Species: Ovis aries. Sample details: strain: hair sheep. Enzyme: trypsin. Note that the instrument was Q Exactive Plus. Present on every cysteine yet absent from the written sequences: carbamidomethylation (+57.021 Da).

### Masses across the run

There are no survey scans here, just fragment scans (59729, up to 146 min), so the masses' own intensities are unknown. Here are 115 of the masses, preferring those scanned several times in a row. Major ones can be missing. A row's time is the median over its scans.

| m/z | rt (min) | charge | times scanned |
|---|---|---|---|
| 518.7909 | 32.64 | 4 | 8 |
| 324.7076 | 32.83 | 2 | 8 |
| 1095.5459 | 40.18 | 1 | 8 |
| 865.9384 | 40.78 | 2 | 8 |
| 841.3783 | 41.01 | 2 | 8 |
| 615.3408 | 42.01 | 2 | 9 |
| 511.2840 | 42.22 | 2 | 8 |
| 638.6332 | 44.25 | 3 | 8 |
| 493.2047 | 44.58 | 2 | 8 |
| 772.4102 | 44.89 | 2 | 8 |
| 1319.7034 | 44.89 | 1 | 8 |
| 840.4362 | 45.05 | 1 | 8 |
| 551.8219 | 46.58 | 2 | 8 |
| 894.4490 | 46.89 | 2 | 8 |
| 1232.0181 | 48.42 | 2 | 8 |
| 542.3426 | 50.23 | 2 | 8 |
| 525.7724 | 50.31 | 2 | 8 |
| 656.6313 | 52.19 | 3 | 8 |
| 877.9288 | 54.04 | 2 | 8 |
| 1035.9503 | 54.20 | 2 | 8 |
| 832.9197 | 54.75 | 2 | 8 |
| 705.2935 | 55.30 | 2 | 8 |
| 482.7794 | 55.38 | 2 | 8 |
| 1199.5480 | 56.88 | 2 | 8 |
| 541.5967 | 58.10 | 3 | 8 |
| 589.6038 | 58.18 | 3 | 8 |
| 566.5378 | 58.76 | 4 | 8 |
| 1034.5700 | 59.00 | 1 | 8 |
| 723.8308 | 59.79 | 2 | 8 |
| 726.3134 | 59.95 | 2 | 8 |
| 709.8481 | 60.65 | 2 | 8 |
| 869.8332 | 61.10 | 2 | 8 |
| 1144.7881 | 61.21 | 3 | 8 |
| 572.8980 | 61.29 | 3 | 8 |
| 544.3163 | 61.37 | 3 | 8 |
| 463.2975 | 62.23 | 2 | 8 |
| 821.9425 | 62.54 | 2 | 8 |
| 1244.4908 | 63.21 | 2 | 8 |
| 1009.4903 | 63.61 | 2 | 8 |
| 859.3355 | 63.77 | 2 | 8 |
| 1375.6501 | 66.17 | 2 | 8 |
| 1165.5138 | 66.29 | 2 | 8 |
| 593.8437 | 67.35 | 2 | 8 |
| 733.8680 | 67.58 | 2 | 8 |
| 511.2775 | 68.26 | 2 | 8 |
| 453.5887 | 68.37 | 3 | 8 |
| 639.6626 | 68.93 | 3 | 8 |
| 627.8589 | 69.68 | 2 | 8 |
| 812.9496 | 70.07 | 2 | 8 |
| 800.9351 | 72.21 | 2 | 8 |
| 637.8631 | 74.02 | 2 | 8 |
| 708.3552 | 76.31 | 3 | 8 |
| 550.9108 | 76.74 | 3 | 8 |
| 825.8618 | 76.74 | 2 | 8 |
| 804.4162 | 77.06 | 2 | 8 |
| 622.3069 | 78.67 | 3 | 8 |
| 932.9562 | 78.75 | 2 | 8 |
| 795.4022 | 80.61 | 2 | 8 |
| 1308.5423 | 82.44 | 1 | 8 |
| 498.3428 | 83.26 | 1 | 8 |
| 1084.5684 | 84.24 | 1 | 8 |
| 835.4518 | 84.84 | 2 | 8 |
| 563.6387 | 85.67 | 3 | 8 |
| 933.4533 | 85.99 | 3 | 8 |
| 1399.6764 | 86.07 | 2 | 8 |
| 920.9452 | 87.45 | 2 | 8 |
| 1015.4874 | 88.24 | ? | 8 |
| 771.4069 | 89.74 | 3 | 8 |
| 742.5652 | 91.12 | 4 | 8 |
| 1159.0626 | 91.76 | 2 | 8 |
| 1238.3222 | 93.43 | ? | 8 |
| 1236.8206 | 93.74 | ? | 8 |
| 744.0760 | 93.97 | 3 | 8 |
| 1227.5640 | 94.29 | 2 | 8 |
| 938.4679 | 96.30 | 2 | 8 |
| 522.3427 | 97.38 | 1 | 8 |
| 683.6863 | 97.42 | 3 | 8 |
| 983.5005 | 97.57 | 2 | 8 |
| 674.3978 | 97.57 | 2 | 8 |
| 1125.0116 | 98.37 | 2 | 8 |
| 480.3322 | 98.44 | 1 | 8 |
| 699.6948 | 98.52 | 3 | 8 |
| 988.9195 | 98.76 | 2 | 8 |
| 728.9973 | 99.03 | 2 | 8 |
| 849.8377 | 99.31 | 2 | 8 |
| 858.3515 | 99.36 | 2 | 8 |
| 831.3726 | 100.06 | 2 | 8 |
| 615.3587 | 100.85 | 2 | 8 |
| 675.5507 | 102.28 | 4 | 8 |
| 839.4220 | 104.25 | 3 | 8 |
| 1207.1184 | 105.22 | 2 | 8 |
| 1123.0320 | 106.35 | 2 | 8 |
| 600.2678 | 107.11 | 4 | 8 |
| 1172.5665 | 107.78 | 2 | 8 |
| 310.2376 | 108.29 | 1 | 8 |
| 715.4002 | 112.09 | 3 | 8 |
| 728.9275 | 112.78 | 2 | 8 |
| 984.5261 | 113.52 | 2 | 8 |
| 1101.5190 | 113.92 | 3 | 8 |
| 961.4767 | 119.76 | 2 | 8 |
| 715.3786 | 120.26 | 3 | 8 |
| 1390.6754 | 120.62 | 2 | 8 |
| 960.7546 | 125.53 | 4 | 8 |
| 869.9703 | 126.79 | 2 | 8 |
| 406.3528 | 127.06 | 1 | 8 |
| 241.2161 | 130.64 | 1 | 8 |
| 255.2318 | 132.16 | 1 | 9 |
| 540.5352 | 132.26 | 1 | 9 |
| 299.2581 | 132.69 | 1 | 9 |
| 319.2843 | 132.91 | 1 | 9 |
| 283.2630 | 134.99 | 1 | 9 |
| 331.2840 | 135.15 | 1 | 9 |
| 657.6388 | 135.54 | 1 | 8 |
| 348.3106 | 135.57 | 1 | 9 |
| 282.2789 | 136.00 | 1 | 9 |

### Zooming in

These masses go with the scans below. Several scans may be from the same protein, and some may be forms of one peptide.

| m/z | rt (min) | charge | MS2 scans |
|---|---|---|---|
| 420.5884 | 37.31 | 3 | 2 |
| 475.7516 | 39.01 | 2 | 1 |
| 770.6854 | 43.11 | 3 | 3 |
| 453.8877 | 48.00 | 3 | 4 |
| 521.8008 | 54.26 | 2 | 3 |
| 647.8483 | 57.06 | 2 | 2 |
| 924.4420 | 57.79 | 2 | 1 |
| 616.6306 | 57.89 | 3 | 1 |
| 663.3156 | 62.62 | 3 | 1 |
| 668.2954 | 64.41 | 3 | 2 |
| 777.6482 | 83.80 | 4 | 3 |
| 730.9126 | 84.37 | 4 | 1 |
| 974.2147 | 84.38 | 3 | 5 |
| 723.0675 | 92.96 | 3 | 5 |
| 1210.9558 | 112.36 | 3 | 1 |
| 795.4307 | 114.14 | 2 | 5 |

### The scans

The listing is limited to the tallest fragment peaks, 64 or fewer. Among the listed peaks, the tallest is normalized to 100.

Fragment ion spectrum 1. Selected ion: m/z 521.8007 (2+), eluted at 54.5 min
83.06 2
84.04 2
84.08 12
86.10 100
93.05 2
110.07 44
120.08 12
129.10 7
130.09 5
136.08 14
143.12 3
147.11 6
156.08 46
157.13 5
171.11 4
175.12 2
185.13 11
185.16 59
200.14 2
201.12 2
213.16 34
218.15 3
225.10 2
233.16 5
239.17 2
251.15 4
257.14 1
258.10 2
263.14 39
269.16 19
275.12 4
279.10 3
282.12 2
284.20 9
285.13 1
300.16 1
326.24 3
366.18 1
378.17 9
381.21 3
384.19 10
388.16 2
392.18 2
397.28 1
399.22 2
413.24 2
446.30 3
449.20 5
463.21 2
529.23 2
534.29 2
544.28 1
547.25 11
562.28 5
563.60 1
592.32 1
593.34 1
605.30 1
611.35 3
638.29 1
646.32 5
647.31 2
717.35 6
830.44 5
Annotation: nothing assigned
Ranking: unidentified

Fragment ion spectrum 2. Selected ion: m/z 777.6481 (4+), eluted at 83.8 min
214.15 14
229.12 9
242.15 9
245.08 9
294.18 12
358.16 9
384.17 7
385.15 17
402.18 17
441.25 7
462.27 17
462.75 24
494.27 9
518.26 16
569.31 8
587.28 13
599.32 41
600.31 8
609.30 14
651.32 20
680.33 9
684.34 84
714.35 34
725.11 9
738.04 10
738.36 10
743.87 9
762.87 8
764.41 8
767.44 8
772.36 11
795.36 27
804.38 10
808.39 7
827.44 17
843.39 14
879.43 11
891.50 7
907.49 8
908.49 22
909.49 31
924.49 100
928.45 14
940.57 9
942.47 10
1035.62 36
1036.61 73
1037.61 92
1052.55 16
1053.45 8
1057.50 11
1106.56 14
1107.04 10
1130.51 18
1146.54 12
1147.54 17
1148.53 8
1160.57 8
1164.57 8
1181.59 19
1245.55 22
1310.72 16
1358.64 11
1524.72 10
Annotation: 294.18 = internal PPV, 441.25 = internal PPVF, 462.27 = y4, 462.75 = y8(2+), 518.26 = y9-NH3(2+), 569.31 = internal PPVFGA, 587.28 = internal PVFGAD, 599.32 = y5, 714.35 = y6, 738.04 = y19(3+), 762.87 = y13(2+), 827.44 = y7, 924.49 = y8, 1052.55 = y9, 1106.56 = y19(2+), 1164.57 = y10-NH3, 1181.59 = y10, 1358.64 = b25-NH3(2+), 1524.72 = y13
Ranking: {"VIPPVFGADPFSDKLDEVEQPLDHSSLR": "90%"}

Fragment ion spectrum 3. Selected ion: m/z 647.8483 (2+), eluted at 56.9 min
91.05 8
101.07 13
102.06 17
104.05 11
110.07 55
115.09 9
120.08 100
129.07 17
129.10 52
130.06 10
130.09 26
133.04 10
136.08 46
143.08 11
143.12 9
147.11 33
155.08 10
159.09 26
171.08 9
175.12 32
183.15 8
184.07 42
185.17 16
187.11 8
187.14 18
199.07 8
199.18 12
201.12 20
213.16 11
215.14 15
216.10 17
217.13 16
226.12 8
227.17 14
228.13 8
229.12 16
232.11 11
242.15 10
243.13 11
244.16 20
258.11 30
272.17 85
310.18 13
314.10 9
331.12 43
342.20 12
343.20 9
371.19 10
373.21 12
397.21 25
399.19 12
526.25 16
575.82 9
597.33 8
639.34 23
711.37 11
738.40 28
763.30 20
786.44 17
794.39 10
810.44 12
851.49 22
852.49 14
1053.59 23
Annotation: 102.06 = Imm-E, 129.10 = y1-H2O, 130.09 = y1-NH3, 136.08 = Imm-Y, 147.11 = y1, 199.07 = b2-NH3, 216.10 = b2, 310.18 = y2, 314.10 = b3-NH3, 331.12 = b3, 342.20 = internal DLL, 397.21 = y3, 526.25 = y4, 639.34 = y5, 738.40 = y6, 851.49 = y7
Ranking: {"TNDLLVLESYK": "99%"}

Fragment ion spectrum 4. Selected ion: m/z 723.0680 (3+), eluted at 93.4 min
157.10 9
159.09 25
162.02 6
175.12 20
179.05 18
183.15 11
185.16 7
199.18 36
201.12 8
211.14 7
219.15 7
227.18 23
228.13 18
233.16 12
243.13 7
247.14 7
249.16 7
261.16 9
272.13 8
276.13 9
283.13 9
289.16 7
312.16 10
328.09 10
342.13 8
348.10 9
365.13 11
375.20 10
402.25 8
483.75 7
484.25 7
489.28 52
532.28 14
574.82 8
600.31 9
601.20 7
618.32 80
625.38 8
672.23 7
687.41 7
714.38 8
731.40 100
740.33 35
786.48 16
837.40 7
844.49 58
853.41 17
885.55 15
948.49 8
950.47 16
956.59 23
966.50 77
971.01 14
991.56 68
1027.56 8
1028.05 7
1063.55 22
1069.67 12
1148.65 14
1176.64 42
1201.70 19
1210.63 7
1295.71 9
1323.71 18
Annotation: 175.12 = y1, 183.15 = internal PL-CO, 199.18 = a2, 201.12 = internal SL, 211.14 = internal PL, 227.18 = b2, 228.13 = internal LN, 233.16 = internal LF-CO, 243.13 = internal LE, 261.16 = internal LF, 272.13 = y2-NH3, 289.16 = y2, 342.13 = internal PED, 402.25 = y3, 483.75 = b8(2+), 489.28 = y4, 532.28 = b9(2+), 600.31 = y5-H2O, 618.32 = y5, 625.38 = b5, 714.38 = y6-NH3, 731.40 = y6, 844.49 = y7, 948.49 = b8-H2O, 966.50 = b8, 971.01 = y16(2+), 991.56 = y8, 1027.56 = y17(2+), 1063.55 = b9, 1148.65 = a10, 1176.64 = b10, 1201.70 = y10, 1295.71 = a11, 1323.71 = b11
Ranking: {"ILNQRPEDPLFLLESLNR": "99%"}

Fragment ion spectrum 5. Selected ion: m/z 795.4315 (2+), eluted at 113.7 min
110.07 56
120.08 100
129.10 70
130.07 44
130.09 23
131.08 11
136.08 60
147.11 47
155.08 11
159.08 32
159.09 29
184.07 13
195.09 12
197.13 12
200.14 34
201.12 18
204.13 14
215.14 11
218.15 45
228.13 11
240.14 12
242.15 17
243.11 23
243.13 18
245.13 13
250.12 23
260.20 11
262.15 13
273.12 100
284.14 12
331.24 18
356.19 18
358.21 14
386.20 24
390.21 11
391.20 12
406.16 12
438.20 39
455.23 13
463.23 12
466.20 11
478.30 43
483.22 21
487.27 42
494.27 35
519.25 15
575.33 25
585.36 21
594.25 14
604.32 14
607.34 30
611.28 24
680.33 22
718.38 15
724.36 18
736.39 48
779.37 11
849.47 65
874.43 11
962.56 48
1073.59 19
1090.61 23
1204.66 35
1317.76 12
Annotation: 120.08 = Imm-F, 129.10 = y1-H2O, 130.09 = y1-NH3, 131.08 = a2, 147.11 = y1, 159.08 = b2, 200.14 = y2-H2O, 201.12 = y2-NH3, 215.14 = internal IE-CO, 218.15 = y2, 228.13 = internal NL, 242.15 = internal QL, 243.11 = internal NQ, 243.13 = internal IE, 245.13 = a3, 273.12 = b3, 331.24 = y3, 356.19 = internal LNQ, 358.21 = a4, 386.20 = b4, 406.16 = internal EEF, 478.30 = y4, 483.22 = b5-NH3, 519.25 = internal IEEF, 607.34 = y5, 611.28 = b6-NH3, 718.38 = y6-H2O, 724.36 = b7-NH3, 736.39 = y6, 849.47 = y7, 962.56 = y8, 1073.59 = y9-NH3, 1090.61 = y9, 1204.66 = y10, 1317.76 = y11
Ranking: {"TGNLNQLIEEFLAK": "99%"}

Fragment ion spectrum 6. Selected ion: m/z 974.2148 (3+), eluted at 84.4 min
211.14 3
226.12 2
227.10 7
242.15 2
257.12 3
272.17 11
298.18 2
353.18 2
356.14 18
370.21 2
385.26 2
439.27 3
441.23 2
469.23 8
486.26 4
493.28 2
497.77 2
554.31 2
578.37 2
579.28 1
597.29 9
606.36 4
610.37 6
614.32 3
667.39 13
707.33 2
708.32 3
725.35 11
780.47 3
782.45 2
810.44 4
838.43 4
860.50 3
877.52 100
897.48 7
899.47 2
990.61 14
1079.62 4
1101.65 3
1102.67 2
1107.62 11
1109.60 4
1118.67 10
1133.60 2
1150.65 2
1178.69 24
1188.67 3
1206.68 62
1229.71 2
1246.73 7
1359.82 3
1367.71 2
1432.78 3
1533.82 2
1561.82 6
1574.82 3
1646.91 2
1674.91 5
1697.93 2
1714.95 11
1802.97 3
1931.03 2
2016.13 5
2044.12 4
Annotation: 211.14 = internal PL, 226.12 = internal PQ, 227.10 = internal PE, 242.15 = internal LQ, 257.12 = internal QQ, 272.17 = y2, 298.18 = internal SPL, 356.14 = internal PEE, 370.21 = internal LQQ, 385.26 = y3, 439.27 = y8(2+), 469.23 = internal PEEL, 493.28 = internal PLGPQ, 497.77 = b9(2+), 554.31 = b10(2+), 597.29 = internal PEELQ, 606.36 = internal PLGPQI, 610.37 = y5, 667.39 = y6, 725.35 = internal PEELQQ, 780.47 = y7, 782.45 = a7, 810.44 = b7, 860.50 = y8-NH3, 877.52 = y8, 897.48 = b8, 990.61 = y9, 1079.62 = a10, 1101.65 = y10-NH3, 1107.62 = b10, 1118.67 = y10, 1178.69 = a11, 1188.67 = b11-H2O, 1206.68 = b11, 1229.71 = y11-NH3, 1246.73 = y11, 1359.82 = y12, 1432.78 = b13, 1533.82 = a14, 1561.82 = b14, 1646.91 = a15, 1674.91 = b15, 1697.93 = y15-NH3, 1714.95 = y15, 1802.97 = b16, 1931.03 = b17, 2044.12 = b18
Ranking: {"ELSRPQVSPLVPEELQQIPLGPQIPR": "99%"}

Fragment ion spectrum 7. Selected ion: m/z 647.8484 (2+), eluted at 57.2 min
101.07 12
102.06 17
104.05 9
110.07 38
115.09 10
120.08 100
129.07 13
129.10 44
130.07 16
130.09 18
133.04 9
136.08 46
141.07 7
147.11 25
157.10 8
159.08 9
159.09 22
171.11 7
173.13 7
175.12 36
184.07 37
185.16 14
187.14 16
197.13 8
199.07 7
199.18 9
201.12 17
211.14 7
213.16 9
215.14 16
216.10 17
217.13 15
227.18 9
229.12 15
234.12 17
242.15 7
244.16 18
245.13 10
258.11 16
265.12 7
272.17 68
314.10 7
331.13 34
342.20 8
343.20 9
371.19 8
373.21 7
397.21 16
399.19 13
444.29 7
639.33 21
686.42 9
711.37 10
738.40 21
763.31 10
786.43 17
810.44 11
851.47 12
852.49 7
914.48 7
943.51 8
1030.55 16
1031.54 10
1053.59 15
The same precursor as scan 3 and at about the same time. The peaks in common include scan 3's b2, b3, y1, y3, y5 and y6.
Annotation: 102.06 = Imm-E, 129.10 = y1-H2O, 130.09 = y1-NH3, 136.08 = Imm-Y, 147.11 = y1, 199.07 = b2-NH3, 216.10 = b2, 314.10 = b3-NH3, 331.13 = b3, 397.21 = y3, 639.33 = y5, 738.40 = y6
Ranking: {"TNDLLVLESYK": "99%"}

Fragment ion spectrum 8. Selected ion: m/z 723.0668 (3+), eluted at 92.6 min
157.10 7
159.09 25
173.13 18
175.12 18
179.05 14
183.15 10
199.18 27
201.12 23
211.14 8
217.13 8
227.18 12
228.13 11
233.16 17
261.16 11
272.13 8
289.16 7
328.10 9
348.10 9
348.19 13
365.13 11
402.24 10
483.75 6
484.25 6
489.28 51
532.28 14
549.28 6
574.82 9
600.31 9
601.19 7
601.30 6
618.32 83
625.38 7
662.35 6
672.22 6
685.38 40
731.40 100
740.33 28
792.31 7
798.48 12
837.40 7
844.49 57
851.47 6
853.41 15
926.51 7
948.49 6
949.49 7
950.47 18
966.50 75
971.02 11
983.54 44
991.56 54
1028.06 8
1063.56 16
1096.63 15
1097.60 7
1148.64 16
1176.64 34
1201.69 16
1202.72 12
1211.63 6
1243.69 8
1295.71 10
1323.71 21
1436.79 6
The same precursor as scan 4. Recurring here: that scan's y3, y4, y5, y6, y7, y8, y10 and y16(2+).
Annotation: 173.13 = internal SL-CO, 175.12 = y1, 183.15 = internal PL-CO, 199.18 = a2, 201.12 = internal SL, 211.14 = internal PL, 227.18 = b2, 228.13 = internal LN, 233.16 = internal LF-CO, 261.16 = internal LF, 272.13 = y2-NH3, 289.16 = y2, 402.24 = y3, 483.75 = b8(2+), 489.28 = y4, 532.28 = b9(2+), 600.31 = y5-H2O, 601.30 = y5-NH3, 618.32 = y5, 625.38 = b5, 662.35 = b11(2+), 731.40 = y6, 844.49 = y7, 851.47 = b7, 948.49 = b8-H2O, 949.49 = b8-H2O+i, 966.50 = b8, 971.02 = y16(2+), 991.56 = y8, 1063.56 = b9, 1148.64 = a10, 1176.64 = b10, 1201.69 = y10, 1295.71 = a11, 1323.71 = b11, 1436.79 = b12
Ranking: {"ILNQRPEDPLFLLESLNR": "99%"}

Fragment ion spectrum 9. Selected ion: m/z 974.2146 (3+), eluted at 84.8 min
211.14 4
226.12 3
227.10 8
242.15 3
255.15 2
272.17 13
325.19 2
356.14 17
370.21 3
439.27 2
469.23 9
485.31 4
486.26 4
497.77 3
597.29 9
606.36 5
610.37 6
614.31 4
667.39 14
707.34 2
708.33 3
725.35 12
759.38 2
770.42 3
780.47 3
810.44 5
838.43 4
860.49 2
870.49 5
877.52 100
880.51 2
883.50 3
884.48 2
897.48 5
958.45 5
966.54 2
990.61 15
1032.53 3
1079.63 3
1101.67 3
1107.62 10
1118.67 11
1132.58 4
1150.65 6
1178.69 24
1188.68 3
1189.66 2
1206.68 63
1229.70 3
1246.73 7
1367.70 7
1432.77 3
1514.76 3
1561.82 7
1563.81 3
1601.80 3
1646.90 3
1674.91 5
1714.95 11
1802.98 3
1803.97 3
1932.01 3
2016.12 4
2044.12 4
The same precursor as scan 6 and at about the same time. Recurring here: that scan's y6, y7, y8, y8(2+), y9, y10, y11 and y15.
Annotation: 211.14 = internal PL, 226.12 = internal PQ, 227.10 = internal PE, 242.15 = internal LQ, 255.15 = y2-NH3, 272.17 = y2, 325.19 = internal PQV, 356.14 = internal PEE, 370.21 = internal LQQ, 439.27 = y8(2+), 469.23 = internal PEEL, 497.77 = b9(2+), 597.29 = internal PEELQ, 606.36 = internal PLGPQI, 610.37 = y5, 667.39 = y6, 725.35 = internal PEELQQ, 780.47 = y7, 810.44 = b7, 860.49 = y8-NH3, 877.52 = y8, 897.48 = b8, 990.61 = y9, 1107.62 = b10, 1118.67 = y10, 1178.69 = a11, 1188.68 = b11-H2O, 1189.66 = b11-NH3, 1206.68 = b11, 1229.70 = y11-NH3, 1246.73 = y11, 1432.77 = b13, 1561.82 = b14, 1674.91 = b15, 1714.95 = y15, 1802.98 = b16, 2016.12 = a18, 2044.12 = b18
Ranking: {"ELSRPQVSPLVPEELQQIPLGPQIPR": "99%"}

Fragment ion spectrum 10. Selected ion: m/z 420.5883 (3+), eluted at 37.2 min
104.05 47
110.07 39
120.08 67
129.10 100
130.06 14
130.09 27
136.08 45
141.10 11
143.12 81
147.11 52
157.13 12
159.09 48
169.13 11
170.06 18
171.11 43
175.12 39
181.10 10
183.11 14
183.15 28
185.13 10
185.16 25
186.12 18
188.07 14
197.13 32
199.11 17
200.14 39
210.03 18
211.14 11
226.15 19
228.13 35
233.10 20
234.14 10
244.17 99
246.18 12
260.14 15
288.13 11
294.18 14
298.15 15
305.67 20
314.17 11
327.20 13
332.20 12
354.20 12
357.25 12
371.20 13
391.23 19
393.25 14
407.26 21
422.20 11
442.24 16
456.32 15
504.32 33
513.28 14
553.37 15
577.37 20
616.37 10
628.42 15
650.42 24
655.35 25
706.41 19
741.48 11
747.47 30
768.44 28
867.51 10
Annotation: 129.10 = y1-H2O, 130.09 = y1-NH3, 147.11 = y1, 159.09 = Imm-W, 171.11 = a2, 181.10 = b2-H2O, 199.11 = b2, 226.15 = y2-H2O, 244.17 = y2, 294.18 = internal PPV, 305.67 = b5(2+), 354.20 = b6(2+), 357.25 = y3, 391.23 = internal PPPV, 407.26 = internal PPVI, 456.32 = y4, 504.32 = internal PPPVI, 513.28 = b4, 553.37 = y5, 650.42 = y6, 747.47 = y7
Ranking: {"PTWKPPPVIPK": "99%"}

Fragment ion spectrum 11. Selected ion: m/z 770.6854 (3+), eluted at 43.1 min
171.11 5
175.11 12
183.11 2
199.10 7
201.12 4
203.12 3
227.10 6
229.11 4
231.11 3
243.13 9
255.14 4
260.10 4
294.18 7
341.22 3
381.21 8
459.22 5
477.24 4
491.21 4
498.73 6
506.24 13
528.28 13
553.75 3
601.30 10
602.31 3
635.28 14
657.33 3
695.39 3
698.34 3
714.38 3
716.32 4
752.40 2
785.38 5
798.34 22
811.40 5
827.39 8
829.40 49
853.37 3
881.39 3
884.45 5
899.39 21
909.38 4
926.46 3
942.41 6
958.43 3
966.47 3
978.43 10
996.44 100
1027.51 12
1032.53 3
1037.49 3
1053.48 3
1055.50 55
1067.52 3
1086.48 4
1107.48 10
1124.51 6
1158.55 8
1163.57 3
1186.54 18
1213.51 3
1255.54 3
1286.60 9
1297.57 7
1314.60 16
Annotation: 491.21 = internal PTYE, 498.73 = y8(2+), 506.24 = y4, 553.75 = y9-H2O(2+), 635.28 = y5, 714.38 = b6, 798.34 = y6, 811.40 = b7-H2O, 829.40 = b7, 881.39 = y7-H2O, 899.39 = y7, 926.46 = b8, 978.43 = y8-H2O, 996.44 = y8, 1027.51 = a9, 1037.49 = b9-H2O, 1055.50 = b9, 1107.48 = y9-NH3, 1124.51 = y9, 1158.55 = a10, 1186.54 = b10, 1255.54 = y10, 1286.60 = a11, 1297.57 = b11-NH3, 1314.60 = b11
Ranking: {"LDTLRDDPEMQPTYEMAER": "99%"}

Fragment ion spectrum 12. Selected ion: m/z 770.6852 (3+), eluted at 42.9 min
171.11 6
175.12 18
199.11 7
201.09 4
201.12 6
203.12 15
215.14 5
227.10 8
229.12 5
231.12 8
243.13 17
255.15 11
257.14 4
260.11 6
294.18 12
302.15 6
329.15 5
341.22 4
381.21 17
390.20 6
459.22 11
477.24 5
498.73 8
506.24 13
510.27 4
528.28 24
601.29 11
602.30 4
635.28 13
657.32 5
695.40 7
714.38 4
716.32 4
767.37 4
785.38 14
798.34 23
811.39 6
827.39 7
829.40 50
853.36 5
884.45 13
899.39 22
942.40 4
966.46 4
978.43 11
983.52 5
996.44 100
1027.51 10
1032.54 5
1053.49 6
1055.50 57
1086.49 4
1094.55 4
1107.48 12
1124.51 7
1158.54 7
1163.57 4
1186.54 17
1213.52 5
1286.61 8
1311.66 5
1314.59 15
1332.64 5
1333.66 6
Same precursor as scan 11 and at about the same time. The peaks in common include that scan's b11, y4, y5, y6, y7, y8, y8(2+) and y9.
Annotation: 171.11 = internal PT-CO, 175.12 = y1, 199.11 = internal PT, 201.09 = internal AE, 201.12 = a2, 215.14 = internal TL, 227.10 = internal PE, 229.12 = b2, 260.11 = internal MQ, 498.73 = y8(2+), 506.24 = y4, 635.28 = y5, 714.38 = b6, 798.34 = y6, 811.39 = b7-H2O, 829.40 = b7, 899.39 = y7, 978.43 = y8-H2O, 996.44 = y8, 1027.51 = a9, 1055.50 = b9, 1107.48 = y9-NH3, 1124.51 = y9, 1158.54 = a10, 1186.54 = b10, 1286.61 = a11, 1314.59 = b11
Ranking: {"LDTLRDDPEMQPTYEMAER": "99%"}

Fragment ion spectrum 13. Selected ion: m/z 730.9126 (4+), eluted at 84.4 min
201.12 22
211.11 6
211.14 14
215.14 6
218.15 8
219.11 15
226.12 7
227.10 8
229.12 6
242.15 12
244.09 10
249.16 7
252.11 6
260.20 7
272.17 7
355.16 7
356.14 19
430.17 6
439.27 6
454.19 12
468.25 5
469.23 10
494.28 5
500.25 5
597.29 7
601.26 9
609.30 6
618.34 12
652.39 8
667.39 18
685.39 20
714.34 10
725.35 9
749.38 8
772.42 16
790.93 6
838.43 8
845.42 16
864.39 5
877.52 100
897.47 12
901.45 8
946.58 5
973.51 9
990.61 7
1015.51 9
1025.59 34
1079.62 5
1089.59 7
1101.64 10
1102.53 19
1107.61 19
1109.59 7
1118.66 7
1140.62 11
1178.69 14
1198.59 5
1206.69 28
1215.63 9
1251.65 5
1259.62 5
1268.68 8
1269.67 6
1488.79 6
Same neutral mass as scan 9, at another charge and at about the same time. The peaks in common include scan 9's b10, b11, y2, y6, y8, y8(2+), y9 and y10.
Annotation: 215.14 = a2, 272.17 = y2, 356.14 = internal PEE, 439.27 = y8(2+), 469.23 = internal PEEL, 597.29 = internal PEELQ, 667.39 = y6, 725.35 = internal PEELQQ, 877.52 = y8, 897.47 = b8, 990.61 = y9, 1079.62 = a10, 1101.64 = y10-NH3, 1107.61 = b10, 1118.66 = y10, 1178.69 = a11, 1206.69 = b11, 1268.68 = b23(2+)
Ranking: {"ELSRPQVSPLVPEELQQIPLGPQIPR": "90%"}
Likely co-fragmented peptide: EVGADFILQISNESPQEIAK (3+, m/z 730.04): 218.15 = y2, 229.12 = b2, 685.39 = y6, 772.42 = y7, 1015.51 = y9, 1215.63 = y11

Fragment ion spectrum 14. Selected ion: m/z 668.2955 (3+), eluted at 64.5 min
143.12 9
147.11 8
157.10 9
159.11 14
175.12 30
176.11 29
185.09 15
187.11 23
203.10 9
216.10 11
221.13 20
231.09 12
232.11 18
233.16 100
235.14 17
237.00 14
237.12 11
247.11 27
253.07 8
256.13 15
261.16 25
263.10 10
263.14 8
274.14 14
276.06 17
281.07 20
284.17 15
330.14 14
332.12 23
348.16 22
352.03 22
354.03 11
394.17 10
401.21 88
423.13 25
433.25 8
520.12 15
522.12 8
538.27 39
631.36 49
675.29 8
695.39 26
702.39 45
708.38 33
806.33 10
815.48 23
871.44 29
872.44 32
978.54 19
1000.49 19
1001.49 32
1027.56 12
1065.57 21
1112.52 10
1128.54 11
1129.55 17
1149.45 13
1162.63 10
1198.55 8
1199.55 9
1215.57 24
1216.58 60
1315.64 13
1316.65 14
Annotation: 147.11 = y1, 221.13 = a2, 284.17 = y2, 394.17 = b3-H2O, 675.29 = y5, 806.33 = y6, 1149.45 = y9
Ranking: {"FTYVTELNNDMEMMHK": "90%"}

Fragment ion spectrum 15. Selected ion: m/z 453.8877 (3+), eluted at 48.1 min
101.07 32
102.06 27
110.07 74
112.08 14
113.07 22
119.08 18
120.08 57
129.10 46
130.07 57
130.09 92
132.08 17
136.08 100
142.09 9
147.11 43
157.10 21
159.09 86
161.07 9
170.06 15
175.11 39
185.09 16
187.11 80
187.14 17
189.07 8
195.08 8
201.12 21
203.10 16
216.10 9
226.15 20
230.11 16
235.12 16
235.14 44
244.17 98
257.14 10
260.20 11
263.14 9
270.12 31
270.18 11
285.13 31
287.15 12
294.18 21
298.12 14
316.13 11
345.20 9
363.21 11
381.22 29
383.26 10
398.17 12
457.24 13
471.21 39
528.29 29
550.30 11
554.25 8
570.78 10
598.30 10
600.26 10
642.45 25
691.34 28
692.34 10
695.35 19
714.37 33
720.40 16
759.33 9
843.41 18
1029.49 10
Annotation: 101.07 = Imm-Q, 102.06 = Imm-E, 110.07 = Imm-H, 120.08 = Imm-F, 129.10 = y1-H2O, 130.09 = y1-NH3, 147.11 = y1, 159.09 = Imm-W, 175.11 = a2, 185.09 = b2-H2O, 203.10 = b2, 226.15 = y2-H2O, 244.17 = y2, 363.21 = y3-H2O, 381.22 = y3, 471.21 = internal WFH, 528.29 = y4, 600.26 = internal EWFH, 714.37 = y5, 843.41 = y6, 1029.49 = y7
Ranking: {"TTQWEWFHPK": "99%"}

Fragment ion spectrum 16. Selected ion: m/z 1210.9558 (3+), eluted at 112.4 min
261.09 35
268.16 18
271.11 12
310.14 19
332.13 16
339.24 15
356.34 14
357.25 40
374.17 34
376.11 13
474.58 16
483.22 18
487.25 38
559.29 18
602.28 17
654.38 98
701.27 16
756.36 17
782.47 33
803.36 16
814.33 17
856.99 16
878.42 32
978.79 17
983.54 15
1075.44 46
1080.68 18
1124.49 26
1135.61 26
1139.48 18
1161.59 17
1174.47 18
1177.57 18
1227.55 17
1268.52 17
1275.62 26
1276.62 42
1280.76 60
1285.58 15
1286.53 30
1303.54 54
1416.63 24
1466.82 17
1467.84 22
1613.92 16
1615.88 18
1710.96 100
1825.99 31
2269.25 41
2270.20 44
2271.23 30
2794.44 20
Annotation: 339.24 = y3-H2O, 357.25 = y3, 374.17 = b3, 559.29 = internal PSFLN, 654.38 = y6, 782.47 = y7, 1280.76 = y13, 1466.82 = y14, 1613.92 = y15, 1710.96 = y16, 2269.25 = y21
Ranking: {"LMEMEVAEAEVQPSFLNPFWGGSALLKPAEPIK at M+2": "70%", "LMEMEVAEAEVQPSFLN[Deamidated]PFWGGSALLKPAEPIK at M+1": "20%"}
The 1 Da shift has two readings: isotope or deamidation.

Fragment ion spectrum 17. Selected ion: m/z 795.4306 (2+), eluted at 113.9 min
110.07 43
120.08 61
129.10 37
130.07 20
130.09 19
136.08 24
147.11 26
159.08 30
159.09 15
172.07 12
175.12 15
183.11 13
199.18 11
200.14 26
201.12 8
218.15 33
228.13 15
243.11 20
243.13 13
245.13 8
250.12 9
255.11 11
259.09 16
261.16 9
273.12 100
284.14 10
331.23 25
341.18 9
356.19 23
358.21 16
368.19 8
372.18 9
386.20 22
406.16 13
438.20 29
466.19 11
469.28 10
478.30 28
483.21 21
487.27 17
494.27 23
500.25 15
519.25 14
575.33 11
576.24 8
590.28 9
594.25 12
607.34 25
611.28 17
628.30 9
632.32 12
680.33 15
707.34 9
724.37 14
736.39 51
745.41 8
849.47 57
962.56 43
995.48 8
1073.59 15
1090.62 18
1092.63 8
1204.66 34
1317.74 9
The same precursor as scan 5 and at about the same time. Recurring here: that scan's y4, y5, y6, y7, y8, y9, y10 and y11.
Annotation: 120.08 = Imm-F, 129.10 = y1-H2O, 130.09 = y1-NH3, 147.11 = y1, 159.08 = b2, 172.07 = internal GN, 200.14 = y2-H2O, 201.12 = y2-NH3, 218.15 = y2, 228.13 = internal NL, 243.11 = internal NQ, 243.13 = internal IE, 245.13 = a3, 255.11 = b3-H2O, 259.09 = internal EE, 261.16 = internal FL, 273.12 = b3, 331.23 = y3, 358.21 = a4, 368.19 = b4-H2O, 372.18 = internal IEE, 386.20 = b4, 406.16 = internal EEF, 469.28 = internal LNQL, 478.30 = y4, 483.21 = b5-NH3, 500.25 = b5, 519.25 = internal IEEF, 607.34 = y5, 611.28 = b6-NH3, 628.30 = b6, 724.37 = b7-NH3, 736.39 = y6, 849.47 = y7, 962.56 = y8, 1073.59 = y9-NH3, 1090.62 = y9, 1204.66 = y10, 1317.74 = y11
Ranking: {"TGNLNQLIEEFLAK": "99%"}

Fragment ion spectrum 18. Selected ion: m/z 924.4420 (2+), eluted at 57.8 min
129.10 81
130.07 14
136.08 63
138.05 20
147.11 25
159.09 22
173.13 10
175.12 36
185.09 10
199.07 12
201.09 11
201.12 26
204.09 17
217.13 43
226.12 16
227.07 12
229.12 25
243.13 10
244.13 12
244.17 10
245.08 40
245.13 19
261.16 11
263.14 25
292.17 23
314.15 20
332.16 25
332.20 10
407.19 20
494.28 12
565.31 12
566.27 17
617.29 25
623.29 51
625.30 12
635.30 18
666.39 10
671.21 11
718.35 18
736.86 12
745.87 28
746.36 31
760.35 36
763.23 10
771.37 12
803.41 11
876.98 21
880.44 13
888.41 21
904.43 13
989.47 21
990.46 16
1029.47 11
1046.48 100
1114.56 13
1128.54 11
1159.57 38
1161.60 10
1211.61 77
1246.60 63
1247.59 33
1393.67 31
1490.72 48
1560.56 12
Annotation: 136.08 = Imm-Y, 173.13 = internal SL-CO, 175.12 = y1, 201.12 = internal SL, 217.13 = internal PF-CO, 227.07 = b2-H2O, 245.08 = b2, 245.13 = internal PF, 314.15 = internal PFS-H2O, 332.16 = internal PFS, 566.27 = y4, 623.29 = y5, 736.86 = y13-H2O(2+), 745.87 = y13(2+), 746.36 = y13(2+)+i, 760.35 = y6, 888.41 = y7, 989.47 = y8, 1029.47 = y9-NH3, 1046.48 = y9, 1159.57 = y10, 1246.60 = y11, 1393.67 = y12, 1490.72 = y13
Ranking: {"EDLPFSLGTQHGPYMR": "99%"}
Likely co-fragmented peptide: EVYKDPPLWAWEANK (2+, m/z 923.46): 147.11 = y1, 229.12 = b2, 261.16 = y2, 332.20 = y3, 635.30 = b5, 718.35 = y6, 904.43 = y7, 1114.56 = y9, 1211.61 = y10

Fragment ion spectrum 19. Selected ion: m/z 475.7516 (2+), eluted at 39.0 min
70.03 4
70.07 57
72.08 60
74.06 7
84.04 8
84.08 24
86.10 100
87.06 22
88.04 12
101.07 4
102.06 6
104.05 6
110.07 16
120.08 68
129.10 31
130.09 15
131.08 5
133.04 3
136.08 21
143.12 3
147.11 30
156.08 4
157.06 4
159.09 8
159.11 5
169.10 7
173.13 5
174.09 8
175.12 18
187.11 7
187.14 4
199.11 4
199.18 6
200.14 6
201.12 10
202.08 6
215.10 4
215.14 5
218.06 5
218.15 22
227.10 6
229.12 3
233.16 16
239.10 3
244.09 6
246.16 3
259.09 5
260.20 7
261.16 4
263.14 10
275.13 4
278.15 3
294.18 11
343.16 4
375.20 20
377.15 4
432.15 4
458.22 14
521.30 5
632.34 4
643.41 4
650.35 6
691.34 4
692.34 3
Annotation: 72.08 = Imm-V, 84.04 = Imm-E-H2O, 84.08 = Imm-K-NH3, 86.10 = Imm-L/I, 87.06 = a1, 102.06 = Imm-E, 120.08 = Imm-F, 129.10 = y1-H2O, 130.09 = y1-NH3, 147.11 = y1, 159.11 = internal SV-CO, 169.10 = internal SV-H2O, 174.09 = a2, 187.11 = internal SV, 201.12 = internal VE-CO, 202.08 = b2, 229.12 = internal VE, 244.09 = internal EN, 261.16 = y4(2+), 294.18 = y2, 343.16 = internal VEN, 375.20 = internal NLF, 521.30 = y4, 632.34 = y5-H2O, 650.35 = y5
Ranking: {"NSVENLFK": "99%"}

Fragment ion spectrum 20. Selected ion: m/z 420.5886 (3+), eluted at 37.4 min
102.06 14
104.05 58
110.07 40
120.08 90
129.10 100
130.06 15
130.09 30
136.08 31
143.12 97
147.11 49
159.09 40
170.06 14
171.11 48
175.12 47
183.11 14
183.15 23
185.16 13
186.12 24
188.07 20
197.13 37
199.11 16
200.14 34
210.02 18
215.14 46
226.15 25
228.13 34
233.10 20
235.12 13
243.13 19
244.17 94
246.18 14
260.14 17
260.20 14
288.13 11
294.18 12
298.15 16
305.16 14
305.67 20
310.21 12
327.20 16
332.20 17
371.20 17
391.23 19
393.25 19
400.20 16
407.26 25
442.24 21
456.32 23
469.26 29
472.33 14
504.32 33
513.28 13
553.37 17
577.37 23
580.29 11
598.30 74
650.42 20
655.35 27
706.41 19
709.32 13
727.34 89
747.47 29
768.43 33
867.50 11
Same precursor as scan 10 and at about the same time. Recurring here: scan 10's b4, b5(2+), y1, y2, y4, y5, y6 and y7.
Annotation: 129.10 = y1-H2O, 130.09 = y1-NH3, 147.11 = y1, 159.09 = Imm-W, 171.11 = a2, 199.11 = b2, 226.15 = y2-H2O, 244.17 = y2, 294.18 = internal PPV, 305.67 = b5(2+), 310.21 = internal PVI, 391.23 = internal PPPV, 407.26 = internal PPVI, 456.32 = y4, 504.32 = internal PPPVI, 513.28 = b4, 553.37 = y5, 650.42 = y6, 747.47 = y7
Ranking: {"PTWKPPPVIPK": "99%"}

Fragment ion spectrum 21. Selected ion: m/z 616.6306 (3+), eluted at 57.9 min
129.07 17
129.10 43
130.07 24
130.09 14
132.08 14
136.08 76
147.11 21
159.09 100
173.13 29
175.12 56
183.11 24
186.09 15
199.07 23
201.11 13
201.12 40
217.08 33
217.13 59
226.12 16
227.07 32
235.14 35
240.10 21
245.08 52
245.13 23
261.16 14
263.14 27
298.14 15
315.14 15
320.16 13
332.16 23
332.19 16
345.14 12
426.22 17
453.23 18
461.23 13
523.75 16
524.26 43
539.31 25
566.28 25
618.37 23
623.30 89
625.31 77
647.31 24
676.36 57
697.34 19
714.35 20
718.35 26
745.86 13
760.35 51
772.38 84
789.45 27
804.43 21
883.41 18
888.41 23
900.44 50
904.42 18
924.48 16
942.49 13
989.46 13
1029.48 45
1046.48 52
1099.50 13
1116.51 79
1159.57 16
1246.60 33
The same neutral mass as scan 18, in a different charge state and at about the same time. Recurring here: scan 18's y5, y6, y7, y8, y9, y10, y11 and y13(2+).
Annotation: 136.08 = Imm-Y, 175.12 = y1, 217.08 = a2, 227.07 = b2-H2O, 245.08 = b2, 332.16 = internal PFS, 523.75 = y9(2+), 566.28 = y4, 623.30 = y5, 697.34 = y12(2+), 745.86 = y13(2+), 760.35 = y6, 888.41 = y7, 989.46 = y8, 1046.48 = y9, 1159.57 = y10, 1246.60 = y11
Ranking: {"EDLPFSLGTQHGPYMR": "99%"}
Likely co-fragmented peptide: EVYKDPPLWAWEANK (3+, m/z 615.98): 147.11 = y1, 261.16 = y2, 332.19 = y3, 461.23 = y4, 647.31 = y5, 718.35 = y6, 942.49 = b8

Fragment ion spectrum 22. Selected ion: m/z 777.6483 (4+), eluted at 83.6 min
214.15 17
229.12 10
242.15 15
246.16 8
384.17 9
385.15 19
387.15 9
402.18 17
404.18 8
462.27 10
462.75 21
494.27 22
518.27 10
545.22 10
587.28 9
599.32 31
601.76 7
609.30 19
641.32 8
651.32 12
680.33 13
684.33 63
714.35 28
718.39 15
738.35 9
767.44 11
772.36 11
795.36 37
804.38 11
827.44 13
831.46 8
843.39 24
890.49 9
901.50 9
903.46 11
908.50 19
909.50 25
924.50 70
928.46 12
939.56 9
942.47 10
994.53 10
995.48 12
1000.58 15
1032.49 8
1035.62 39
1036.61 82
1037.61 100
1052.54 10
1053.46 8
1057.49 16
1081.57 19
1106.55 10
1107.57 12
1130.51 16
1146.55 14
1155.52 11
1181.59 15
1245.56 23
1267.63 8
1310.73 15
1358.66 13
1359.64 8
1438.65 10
Same precursor as scan 2 and at about the same time. The peaks in common include scan 2's y5, y6, y7, y8, y8(2+), y9, y10 and y19(2+).
Annotation: 462.27 = y4, 462.75 = y8(2+), 518.27 = y9-NH3(2+), 599.32 = y5, 714.35 = y6, 827.44 = y7, 924.50 = y8, 1052.54 = y9, 1106.55 = y19(2+), 1181.59 = y10, 1358.66 = b25-NH3(2+)
Ranking: {"VIPPVFGADPFSDKLDEVEQPLDHSSLR": "90%"}

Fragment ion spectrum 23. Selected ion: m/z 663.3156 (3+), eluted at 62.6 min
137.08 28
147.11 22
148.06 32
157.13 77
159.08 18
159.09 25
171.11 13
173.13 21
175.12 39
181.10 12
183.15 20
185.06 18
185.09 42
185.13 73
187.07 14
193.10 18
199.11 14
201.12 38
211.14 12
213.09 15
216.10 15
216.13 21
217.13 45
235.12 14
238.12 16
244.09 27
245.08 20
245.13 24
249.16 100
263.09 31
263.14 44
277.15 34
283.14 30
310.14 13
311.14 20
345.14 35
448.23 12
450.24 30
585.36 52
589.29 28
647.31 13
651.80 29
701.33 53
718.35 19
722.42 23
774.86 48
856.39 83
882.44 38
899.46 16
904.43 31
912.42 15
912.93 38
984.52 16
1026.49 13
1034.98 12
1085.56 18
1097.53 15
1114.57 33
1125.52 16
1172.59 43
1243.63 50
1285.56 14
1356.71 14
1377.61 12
Annotation: 159.09 = Imm-W, 175.12 = y1, 249.16 = a2, 277.15 = b2, 450.24 = y7(2+), 589.29 = y4, 651.80 = y10(2+), 701.33 = y11(2+), 774.86 = y12(2+), 856.39 = y13(2+), 882.44 = y7-NH3, 899.46 = y7, 904.43 = y14-NH3(2+), 1125.52 = y9-NH3, 1285.56 = y10-NH3
Ranking: {"YLYFVCNEPGRPWMR": "99%"}
Likely co-fragmented peptide: DPPLWAWEANK (2+, m/z 663.83): 147.11 = y1, 213.09 = b2, 310.14 = b3, 647.31 = y5, 718.35 = y6, 1114.57 = y9

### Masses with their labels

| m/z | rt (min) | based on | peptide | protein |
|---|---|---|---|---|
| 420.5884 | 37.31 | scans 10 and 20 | PTWKPPPVIPK | Symplekin (A0A836A459) |
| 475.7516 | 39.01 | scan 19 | NSVENLFK | ODAD1 central coiled coil region domain-containing protein (A0A836CV44) |
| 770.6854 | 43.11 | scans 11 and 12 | LDTLRDDPEMQPTYEMAER | Symplekin (A0A836A459) |
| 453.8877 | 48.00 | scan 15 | TTQWEWFHPK | Symplekin (A0A836A459) |
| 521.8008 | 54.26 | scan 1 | unknown | - |
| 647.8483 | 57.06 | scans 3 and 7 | TNDLLVLESYK | ODAD1 central coiled coil region domain-containing protein (A0A836CV44) |
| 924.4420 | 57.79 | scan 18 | EDLPFSLGTQHGPYMR | Symplekin (A0A836A459) |
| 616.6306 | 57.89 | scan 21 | EDLPFSLGTQHGPYMR | Symplekin (A0A836A459) |
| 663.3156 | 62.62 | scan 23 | YLYFVCNEPGRPWMR | Symplekin (A0A836A459) |
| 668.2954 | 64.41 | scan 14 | FTYVTELNNDMEMMHK | ODAD1 central coiled coil region domain-containing protein (A0A836CV44) |
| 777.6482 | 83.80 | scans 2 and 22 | VIPPVFGADPFSDKLDEVEQPLDHSSLR | ODAD1 central coiled coil region domain-containing protein (A0A836CV44) |
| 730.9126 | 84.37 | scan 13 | ELSRPQVSPLVPEELQQIPLGPQIPR | Symplekin (A0A836A459) |
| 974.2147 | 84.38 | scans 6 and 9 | ELSRPQVSPLVPEELQQIPLGPQIPR | Symplekin (A0A836A459) |
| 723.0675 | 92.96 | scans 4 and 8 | ILNQRPEDPLFLLESLNR | Symplekin (A0A836A459) |
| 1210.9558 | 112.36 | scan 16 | LMEMEVAEAEVQPSFLNPFWGGSALLKPAEPIK at M+2 (uncertain) | ODAD1 central coiled coil region domain-containing protein (A0A836CV44) |
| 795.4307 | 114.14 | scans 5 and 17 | TGNLNQLIEEFLAK | ODAD1 central coiled coil region domain-containing protein (A0A836CV44) |

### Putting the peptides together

- Scans 2, 3, 5, 7, 14, 16, 17, 19 and 22: 6 peptides of ODAD1 central coiled coil region domain-containing protein (JEQ12_007295, A0A836CV44). These scans cover residues 325-338, 346-361, 445-452, 487-497 and 499-559 of its 592 residues.
- Scans 4, 6, 8, 9, 10, 11, 12, 13, 15, 18, 20, 21 and 23: 7 peptides of Symplekin (JEQ12_005450, A0A836A459). These scans cover residues 1246-1271, 1371-1386, 1446-1492, 1623-1633 and 1643-1657 of its 1934 residues.